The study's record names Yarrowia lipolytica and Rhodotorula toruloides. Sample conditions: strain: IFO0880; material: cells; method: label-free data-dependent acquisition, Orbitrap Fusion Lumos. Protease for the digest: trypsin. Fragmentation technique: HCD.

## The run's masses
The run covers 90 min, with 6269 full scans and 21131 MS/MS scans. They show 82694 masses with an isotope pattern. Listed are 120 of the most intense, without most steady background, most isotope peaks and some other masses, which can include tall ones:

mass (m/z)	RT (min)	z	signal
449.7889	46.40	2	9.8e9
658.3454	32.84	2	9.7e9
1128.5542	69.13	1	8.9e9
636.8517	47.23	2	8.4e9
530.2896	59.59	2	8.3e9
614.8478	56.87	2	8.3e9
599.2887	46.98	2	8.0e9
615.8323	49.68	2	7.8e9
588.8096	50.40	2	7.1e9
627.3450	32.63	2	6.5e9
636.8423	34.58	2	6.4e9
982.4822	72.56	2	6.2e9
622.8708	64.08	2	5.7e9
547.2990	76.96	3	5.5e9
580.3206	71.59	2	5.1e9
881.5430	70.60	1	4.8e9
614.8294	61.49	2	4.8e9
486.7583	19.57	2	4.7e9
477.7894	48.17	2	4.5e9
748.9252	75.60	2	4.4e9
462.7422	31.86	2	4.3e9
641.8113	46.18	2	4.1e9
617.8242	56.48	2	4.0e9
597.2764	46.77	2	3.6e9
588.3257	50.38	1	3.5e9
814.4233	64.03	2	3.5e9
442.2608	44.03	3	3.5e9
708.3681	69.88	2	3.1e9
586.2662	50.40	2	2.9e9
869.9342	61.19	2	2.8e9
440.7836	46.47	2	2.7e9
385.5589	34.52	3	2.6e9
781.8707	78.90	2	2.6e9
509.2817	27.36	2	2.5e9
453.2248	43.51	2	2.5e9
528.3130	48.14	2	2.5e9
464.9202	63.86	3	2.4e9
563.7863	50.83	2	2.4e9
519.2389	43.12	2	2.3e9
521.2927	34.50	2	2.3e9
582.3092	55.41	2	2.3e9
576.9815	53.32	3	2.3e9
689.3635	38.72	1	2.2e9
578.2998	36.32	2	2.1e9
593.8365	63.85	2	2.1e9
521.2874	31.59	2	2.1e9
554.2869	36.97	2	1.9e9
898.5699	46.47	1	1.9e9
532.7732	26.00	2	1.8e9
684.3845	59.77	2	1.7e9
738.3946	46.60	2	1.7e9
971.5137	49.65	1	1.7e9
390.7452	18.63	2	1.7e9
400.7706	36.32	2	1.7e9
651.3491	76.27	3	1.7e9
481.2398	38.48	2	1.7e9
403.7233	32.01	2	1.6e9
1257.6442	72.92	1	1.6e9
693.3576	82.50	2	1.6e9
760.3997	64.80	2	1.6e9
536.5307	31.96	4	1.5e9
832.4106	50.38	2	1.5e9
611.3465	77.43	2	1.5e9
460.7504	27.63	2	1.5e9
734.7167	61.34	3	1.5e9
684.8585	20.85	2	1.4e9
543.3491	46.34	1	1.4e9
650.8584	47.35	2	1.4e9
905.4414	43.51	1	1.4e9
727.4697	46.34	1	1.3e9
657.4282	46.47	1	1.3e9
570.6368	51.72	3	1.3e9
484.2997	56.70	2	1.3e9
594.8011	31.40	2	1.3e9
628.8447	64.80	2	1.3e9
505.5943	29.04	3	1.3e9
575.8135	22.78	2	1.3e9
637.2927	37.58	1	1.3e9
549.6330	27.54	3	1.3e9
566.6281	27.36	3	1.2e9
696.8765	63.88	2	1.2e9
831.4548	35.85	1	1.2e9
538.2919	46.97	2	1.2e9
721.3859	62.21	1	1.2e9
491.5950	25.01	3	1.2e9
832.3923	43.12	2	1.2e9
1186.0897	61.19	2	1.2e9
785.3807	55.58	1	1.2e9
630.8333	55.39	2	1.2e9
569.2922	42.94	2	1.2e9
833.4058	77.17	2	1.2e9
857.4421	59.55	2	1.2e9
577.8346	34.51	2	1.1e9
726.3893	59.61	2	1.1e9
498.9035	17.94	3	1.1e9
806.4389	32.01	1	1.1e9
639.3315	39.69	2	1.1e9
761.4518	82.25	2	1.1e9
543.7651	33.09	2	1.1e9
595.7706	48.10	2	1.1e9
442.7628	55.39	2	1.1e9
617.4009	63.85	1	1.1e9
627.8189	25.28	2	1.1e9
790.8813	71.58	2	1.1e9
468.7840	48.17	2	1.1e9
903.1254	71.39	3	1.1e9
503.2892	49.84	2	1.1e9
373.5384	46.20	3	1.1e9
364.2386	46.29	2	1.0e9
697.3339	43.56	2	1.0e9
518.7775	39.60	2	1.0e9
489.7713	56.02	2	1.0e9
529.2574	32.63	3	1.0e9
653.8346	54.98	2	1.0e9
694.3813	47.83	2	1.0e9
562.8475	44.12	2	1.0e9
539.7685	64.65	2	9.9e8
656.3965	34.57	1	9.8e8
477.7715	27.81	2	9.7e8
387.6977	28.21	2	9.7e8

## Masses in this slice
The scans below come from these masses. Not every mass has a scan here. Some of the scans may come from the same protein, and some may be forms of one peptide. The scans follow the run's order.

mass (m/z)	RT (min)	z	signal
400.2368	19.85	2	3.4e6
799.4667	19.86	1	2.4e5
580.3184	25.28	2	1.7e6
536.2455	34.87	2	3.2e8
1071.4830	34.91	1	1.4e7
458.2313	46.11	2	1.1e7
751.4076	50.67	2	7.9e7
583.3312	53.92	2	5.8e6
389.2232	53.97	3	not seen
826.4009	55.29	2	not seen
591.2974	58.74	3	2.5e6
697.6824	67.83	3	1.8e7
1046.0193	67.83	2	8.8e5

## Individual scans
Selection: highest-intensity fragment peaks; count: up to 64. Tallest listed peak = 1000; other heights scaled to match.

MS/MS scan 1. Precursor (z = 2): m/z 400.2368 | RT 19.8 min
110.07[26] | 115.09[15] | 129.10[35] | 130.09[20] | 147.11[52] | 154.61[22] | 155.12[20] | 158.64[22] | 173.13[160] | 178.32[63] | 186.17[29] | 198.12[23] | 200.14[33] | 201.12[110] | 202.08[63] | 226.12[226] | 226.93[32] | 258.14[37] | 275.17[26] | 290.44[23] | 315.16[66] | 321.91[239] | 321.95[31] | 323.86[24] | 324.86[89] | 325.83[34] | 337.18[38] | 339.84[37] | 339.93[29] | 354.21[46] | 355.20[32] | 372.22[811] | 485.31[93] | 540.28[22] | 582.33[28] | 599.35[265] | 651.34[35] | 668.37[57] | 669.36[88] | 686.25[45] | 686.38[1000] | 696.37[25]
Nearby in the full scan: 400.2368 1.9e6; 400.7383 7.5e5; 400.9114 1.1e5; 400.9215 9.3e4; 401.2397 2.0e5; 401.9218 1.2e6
Sequences that fit: {"ISNLPQK": "99%"}
Source protein: COP9 signalosome complex subunit 4 (AAT19DRAFT_9968, A0A2T0A1I8)
Fragment assignments:
mz,ion
129.10,y1-H2O
130.09,y1-NH3
147.11,y1
173.13,a2
198.12,int PQ-CO
201.12,b2
202.08,int SN
226.12,int PQ
258.14,y2-NH3
275.17,y2
315.16,b3
354.21,y3-H2O
355.20,y3-NH3
372.22,y3
485.31,y4
582.33,y5-NH3
599.35,y5
668.37,y6-H2O
669.36,y6-NH3
686.38,y6

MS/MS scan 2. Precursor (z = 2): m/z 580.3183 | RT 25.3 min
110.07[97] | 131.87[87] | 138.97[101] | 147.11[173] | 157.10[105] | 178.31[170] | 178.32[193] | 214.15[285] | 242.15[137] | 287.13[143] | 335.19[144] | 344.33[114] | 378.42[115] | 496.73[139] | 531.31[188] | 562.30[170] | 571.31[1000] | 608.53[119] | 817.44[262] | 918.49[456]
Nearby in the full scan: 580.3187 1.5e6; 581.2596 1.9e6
Sequences that fit: {"QLTGQTPVTSK": "99%"}
Source protein: Ribosomal protein L5 domain-containing protein (AAT19DRAFT_16754, A0A2T0A4C1)
Fragment assignments:
mz,ion
147.11,y1
214.15,a2
242.15,b2
287.13,int TGQ
335.19,y3
531.31,y5
571.31,parent-H2O++
817.44,y8
918.49,y9

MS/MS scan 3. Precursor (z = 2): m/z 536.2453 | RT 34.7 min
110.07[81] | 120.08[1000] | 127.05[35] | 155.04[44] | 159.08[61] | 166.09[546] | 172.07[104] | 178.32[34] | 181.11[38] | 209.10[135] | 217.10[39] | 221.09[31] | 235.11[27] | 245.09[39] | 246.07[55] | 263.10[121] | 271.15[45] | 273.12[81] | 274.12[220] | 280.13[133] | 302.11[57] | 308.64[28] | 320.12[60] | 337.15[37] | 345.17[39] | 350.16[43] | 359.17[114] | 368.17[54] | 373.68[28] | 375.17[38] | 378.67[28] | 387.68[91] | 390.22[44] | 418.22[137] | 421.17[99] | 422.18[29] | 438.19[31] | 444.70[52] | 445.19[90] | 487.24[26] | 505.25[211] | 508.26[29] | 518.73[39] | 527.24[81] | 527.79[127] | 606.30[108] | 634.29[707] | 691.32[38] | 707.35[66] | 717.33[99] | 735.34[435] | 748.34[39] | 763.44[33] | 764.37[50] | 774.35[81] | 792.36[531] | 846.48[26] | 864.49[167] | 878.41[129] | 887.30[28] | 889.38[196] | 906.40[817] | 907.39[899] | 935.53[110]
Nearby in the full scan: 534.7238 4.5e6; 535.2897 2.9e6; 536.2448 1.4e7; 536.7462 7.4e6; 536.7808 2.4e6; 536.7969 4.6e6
Sequences that fit: {"RNFSETGNF": "99%"}
Source protein: Ribosomal protein L5 domain-containing protein (AAT19DRAFT_16754, A0A2T0A4C1)
Fragment assignments:
mz,ion
120.08,immonium F
159.08,int TG
166.09,y1
172.07,int GN
217.10,int FS-H2O
235.11,int FS
263.10,y2-NH3
271.15,b2
273.12,int TGN
280.13,y2
308.64,b5-H2O++
320.12,y3-NH3
337.15,y3
359.17,b6-H2O++
368.17,b6++
387.68,b7-H2O++
390.22,a3
418.22,b3
421.17,y4-NH3
438.19,y4
444.70,b8-H2O++
445.19,b8-NH3++
487.24,b4-H2O
505.25,b4
527.24,parent-H2O++
606.30,a5
634.29,b5
707.35,a6
717.33,b6-H2O
735.34,b6
764.37,a7
774.35,b7-H2O
792.36,b7
878.41,a8
889.38,b8-NH3
906.40,b8

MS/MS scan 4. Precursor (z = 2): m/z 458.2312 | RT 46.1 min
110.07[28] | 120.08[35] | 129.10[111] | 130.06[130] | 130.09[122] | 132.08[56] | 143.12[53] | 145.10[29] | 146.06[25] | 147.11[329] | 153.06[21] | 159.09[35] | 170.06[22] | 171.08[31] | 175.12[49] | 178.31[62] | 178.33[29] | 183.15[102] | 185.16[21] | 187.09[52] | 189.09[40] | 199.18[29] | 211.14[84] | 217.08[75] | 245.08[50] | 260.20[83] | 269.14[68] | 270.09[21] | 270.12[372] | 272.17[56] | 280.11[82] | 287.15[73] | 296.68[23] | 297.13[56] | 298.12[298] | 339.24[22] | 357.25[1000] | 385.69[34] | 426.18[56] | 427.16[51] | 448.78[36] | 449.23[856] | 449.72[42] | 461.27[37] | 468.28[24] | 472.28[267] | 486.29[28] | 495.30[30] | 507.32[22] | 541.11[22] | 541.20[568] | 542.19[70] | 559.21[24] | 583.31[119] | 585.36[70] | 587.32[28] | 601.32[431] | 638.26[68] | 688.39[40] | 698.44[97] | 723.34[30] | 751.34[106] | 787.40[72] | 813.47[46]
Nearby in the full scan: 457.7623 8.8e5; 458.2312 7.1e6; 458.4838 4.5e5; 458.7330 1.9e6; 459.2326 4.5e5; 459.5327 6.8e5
Sequences that fit: {"QWEDPLK": "99%"}
Source protein: RHTO0S06e01838g1_1 (RHTO0S_06e01838g, A0A061AW73)
Fragment assignments:
mz,ion
129.10,y1-H2O
130.09,y1-NH3
147.11,y1
159.09,immonium W
183.15,int PL-CO
211.14,int PL
217.08,int ED-CO
245.08,int ED
260.20,y2
287.15,a2
297.13,b2-H2O
298.12,b2-NH3
339.24,y3-H2O
357.25,y3
385.69,y6-NH3++
426.18,b3-H2O
427.16,b3-NH3
449.23,parent-H2O++
449.72,parent-NH3++
472.28,y4
541.20,b4-H2O
542.19,b4-NH3
559.21,b4
583.31,y5-H2O
601.32,y5
638.26,b5-H2O
751.34,b6-H2O
787.40,y6

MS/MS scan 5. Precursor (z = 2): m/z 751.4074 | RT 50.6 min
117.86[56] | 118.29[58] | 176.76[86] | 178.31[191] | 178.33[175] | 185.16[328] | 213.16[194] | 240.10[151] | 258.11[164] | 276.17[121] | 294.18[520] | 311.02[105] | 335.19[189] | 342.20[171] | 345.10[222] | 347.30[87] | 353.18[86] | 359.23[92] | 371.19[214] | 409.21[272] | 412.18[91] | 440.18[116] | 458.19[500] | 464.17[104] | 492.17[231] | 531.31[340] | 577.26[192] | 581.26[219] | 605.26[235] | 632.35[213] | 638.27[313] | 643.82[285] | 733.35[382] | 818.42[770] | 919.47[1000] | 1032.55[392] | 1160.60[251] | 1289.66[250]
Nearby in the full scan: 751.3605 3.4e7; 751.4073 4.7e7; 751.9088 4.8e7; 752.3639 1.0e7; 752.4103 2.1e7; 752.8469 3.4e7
Sequences that fit: {"VLEQLTGQ(deam)TPVTSK": "98%"}
Source protein: Ribosomal protein L5 domain-containing protein (AAT19DRAFT_16754, A0A2T0A4C1)
Fragment assignments:
mz,ion
185.16,a2
213.16,b2
240.10,int EQ-H2O
258.11,int EQ
335.19,y3
342.20,b3
353.18,int LEQ-H2O
371.19,int LEQ
531.31,y5
632.35,y6
818.42,y8
919.47,y9
1032.55,y10
1160.60,y11
1289.66,y12

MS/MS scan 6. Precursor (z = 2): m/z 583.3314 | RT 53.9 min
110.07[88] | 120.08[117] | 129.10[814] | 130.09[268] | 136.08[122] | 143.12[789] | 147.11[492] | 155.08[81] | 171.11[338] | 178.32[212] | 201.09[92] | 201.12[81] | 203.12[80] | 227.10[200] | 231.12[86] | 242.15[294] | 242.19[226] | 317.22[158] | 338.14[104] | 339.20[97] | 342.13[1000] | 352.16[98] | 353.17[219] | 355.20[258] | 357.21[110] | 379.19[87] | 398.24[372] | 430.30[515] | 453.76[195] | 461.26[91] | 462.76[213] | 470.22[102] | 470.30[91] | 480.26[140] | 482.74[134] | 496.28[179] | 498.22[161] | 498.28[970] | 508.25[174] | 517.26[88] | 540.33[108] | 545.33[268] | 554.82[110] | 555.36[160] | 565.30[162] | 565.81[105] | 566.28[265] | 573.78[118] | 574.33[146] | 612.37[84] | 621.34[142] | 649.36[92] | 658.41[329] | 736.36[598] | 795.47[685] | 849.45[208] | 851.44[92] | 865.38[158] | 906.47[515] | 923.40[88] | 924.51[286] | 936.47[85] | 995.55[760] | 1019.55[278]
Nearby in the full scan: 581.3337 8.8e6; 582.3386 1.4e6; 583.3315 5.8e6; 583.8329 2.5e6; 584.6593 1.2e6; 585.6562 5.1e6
Sequences that fit: {"GIAEHIDLGIK": "99%"}
Source protein: Ribosomal protein L5 domain-containing protein (AAT19DRAFT_16754, A0A2T0A4C1)
Fragment assignments:
mz,ion
110.07,immonium H
129.10,y1-H2O
130.09,y1-NH3
143.12,a2
147.11,y1
171.11,b2
201.09,int AE
242.15,b3
242.19,y2-H2O
317.22,y3
338.14,int AEH
398.24,y7++
430.30,y4
453.76,y8-H2O++
462.76,y8++
498.28,y9++
508.25,b5
545.33,y5
554.82,y10++
574.33,parent-H2O++
621.34,b6
658.41,y6
736.36,b7
795.47,y7
849.45,b8
906.47,b9
924.51,y8
995.55,y9
1019.55,b10

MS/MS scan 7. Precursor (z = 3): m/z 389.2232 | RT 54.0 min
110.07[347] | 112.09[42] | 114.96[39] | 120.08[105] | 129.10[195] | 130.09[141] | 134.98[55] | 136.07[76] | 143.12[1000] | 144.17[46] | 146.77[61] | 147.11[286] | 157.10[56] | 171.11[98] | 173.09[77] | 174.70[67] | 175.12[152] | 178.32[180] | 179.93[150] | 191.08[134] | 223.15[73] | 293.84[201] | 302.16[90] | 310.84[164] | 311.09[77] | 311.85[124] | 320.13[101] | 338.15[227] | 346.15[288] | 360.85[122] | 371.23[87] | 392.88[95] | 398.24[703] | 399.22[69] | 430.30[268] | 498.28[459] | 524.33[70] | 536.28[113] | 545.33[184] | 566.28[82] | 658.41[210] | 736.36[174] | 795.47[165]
The same neutral mass as scan 6, at another charge and at about the same time. The peaks in common include that scan's b7, y1, y4, y5, y6, y7, y7++ and y9++.
Sequences that fit: {"GIAEHIDLGIK": "99%"}
Source protein: Ribosomal protein L5 domain-containing protein (AAT19DRAFT_16754, A0A2T0A4C1)
Fragment assignments:
mz,ion
110.07,immonium H
129.10,y1-H2O
130.09,y1-NH3
143.12,a2
147.11,y1
171.11,b2
320.13,int AEH-H2O
338.15,int AEH
398.24,y7++
399.22,int IDLG
430.30,y4
498.28,y9++
545.33,y5
658.41,y6
736.36,b7
795.47,y7

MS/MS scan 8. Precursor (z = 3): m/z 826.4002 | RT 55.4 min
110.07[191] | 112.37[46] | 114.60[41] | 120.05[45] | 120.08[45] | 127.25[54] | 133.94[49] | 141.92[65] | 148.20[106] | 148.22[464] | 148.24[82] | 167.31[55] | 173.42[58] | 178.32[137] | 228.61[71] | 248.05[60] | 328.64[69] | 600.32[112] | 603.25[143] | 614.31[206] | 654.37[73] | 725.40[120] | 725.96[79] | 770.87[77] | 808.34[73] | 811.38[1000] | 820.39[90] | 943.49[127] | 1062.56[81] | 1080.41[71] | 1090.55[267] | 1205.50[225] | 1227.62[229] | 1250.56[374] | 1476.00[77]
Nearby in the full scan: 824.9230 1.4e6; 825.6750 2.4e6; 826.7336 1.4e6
Sequences that fit: unidentified

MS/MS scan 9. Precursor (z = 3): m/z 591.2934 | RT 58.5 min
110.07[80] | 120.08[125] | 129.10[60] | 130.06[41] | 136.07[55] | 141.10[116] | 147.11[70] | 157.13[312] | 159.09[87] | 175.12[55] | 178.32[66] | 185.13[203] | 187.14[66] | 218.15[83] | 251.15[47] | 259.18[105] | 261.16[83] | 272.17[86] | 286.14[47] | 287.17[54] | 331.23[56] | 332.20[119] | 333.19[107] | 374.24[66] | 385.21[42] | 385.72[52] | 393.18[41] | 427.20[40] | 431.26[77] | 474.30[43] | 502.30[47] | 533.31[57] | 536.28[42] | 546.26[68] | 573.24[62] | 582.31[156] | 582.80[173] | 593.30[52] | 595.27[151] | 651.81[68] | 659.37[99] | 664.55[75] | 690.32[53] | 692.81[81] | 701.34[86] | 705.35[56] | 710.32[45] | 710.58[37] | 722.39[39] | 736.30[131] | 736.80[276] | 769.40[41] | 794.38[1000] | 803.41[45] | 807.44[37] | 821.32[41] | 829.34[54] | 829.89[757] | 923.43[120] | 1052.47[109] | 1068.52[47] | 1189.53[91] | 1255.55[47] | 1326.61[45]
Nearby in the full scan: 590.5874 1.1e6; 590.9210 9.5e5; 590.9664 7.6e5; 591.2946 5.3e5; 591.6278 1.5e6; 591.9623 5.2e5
Sequences that fit: {"LAGEVLHESMGDTVWK": "99%"}
Source protein: Aminoglycoside phosphotransferase domain-containing protein (AAT19DRAFT_13415, A0A2T0AEH8)
Fragment assignments:
mz,ion
110.07,immonium H
129.10,y1-H2O
147.11,y1
157.13,a2
159.09,immonium W
185.13,b2
251.15,int LH
286.14,int GEV
333.19,y2
533.31,y4
595.27,y10++
651.81,y11++
701.34,y12++
705.35,y6
794.38,y14++
829.89,y15++
923.43,y8
1052.47,y9
1189.53,y10

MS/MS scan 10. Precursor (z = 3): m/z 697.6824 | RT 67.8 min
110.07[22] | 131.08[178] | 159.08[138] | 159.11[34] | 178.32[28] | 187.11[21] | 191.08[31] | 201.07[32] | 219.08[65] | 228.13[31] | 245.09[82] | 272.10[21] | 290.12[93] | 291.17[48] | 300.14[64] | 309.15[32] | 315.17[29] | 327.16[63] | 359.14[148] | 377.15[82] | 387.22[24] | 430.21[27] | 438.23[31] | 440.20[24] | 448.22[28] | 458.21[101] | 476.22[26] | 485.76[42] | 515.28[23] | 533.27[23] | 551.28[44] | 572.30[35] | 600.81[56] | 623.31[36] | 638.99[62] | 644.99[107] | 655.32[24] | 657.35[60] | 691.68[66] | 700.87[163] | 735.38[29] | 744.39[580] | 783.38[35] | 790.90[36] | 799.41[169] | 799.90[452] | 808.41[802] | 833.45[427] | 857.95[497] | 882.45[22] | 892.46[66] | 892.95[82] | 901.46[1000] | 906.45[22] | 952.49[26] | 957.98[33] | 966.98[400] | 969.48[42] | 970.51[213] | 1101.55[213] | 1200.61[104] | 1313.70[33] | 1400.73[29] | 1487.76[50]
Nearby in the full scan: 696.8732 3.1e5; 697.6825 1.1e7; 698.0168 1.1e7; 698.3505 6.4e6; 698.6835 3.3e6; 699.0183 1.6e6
Sequences that fit: {"SAMSVQSSLVMHPINAFGSK": "99%"}
Source protein: RHTO0S06e01838g1_1 (RHTO0S_06e01838g, A0A061AW73)
Fragment assignments:
mz,ion
110.07,immonium H
131.08,a2
159.08,b2
159.11,int SV-CO
187.11,int SV
191.08,int MS-CO
201.07,int MS-H2O
219.08,int MS
228.13,int VQ
272.10,b3-H2O
290.12,b3
291.17,y3
315.17,int SVQ
359.14,b4-H2O
377.15,b4
387.22,int SSLV
438.23,y4
448.22,a5
458.21,b5-H2O
476.22,b5
485.76,y9++
551.28,y10++
600.81,y11++
623.31,y6
644.99,y18+++
657.35,y12++
691.68,parent-H2O+++
700.87,y13++
735.38,y14-H2O++
744.39,y14++
783.38,b15-NH3++
799.41,y15-H2O++
799.90,y15-NH3++
808.41,y15++
833.45,y8
857.95,y16++
892.46,y17-H2O++
892.95,y17-NH3++
901.46,y17++
952.49,y9-H2O
957.98,y18-H2O++
966.98,y18++
970.51,y9
1101.55,y10
1200.61,y11
1313.70,y12
1400.73,y13
1487.76,y14

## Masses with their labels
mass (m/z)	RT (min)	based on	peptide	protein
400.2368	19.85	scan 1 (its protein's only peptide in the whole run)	ISNLPQK	COP9 signalosome complex subunit 4 (A0A2T0A1I8) (rests on one peptide)
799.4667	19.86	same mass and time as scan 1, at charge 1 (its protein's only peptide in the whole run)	ISNLPQK	COP9 signalosome complex subunit 4 (A0A2T0A1I8) (rests on one peptide)
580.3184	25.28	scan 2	QLTGQTPVTSK	Ribosomal protein L5 domain-containing protein (A0A2T0A4C1)
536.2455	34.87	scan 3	RNFSETGNF	Ribosomal protein L5 domain-containing protein (A0A2T0A4C1)
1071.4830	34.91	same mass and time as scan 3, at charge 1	RNFSETGNF	Ribosomal protein L5 domain-containing protein (A0A2T0A4C1)
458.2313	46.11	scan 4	QWEDPLK	RHTO0S06e01838g1_1 (A0A061AW73)
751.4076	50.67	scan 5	VLEQLTGQ(deam)TPVTSK	Ribosomal protein L5 domain-containing protein (A0A2T0A4C1)
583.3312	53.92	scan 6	GIAEHIDLGIK	Ribosomal protein L5 domain-containing protein (A0A2T0A4C1)
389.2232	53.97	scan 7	GIAEHIDLGIK	Ribosomal protein L5 domain-containing protein (A0A2T0A4C1)
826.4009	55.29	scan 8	not assigned	-
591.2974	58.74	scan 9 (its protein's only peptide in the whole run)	LAGEVLHESMGDTVWK	Aminoglycoside phosphotransferase domain-containing protein (A0A2T0AEH8) (rests on one peptide)
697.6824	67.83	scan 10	SAMSVQSSLVMHPINAFGSK	RHTO0S06e01838g1_1 (A0A061AW73)
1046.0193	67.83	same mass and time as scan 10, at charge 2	SAMSVQSSLVMHPINAFGSK	RHTO0S06e01838g1_1 (A0A061AW73)

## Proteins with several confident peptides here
- Scans 2, 3, 5, 6 and 7: 4 peptides of Ribosomal protein L5 domain-containing protein (AAT19DRAFT_16754, A0A2T0A4C1). These scans cover residues 39-52, 97-105 and 108-118 of its 177 residues.
- Scans 4 and 10: 2 peptides of RHTO0S06e01838g1_1 (RHTO0S_06e01838g, A0A061AW73). These scans cover residues 45-51 and 136-155 of its 432 residues.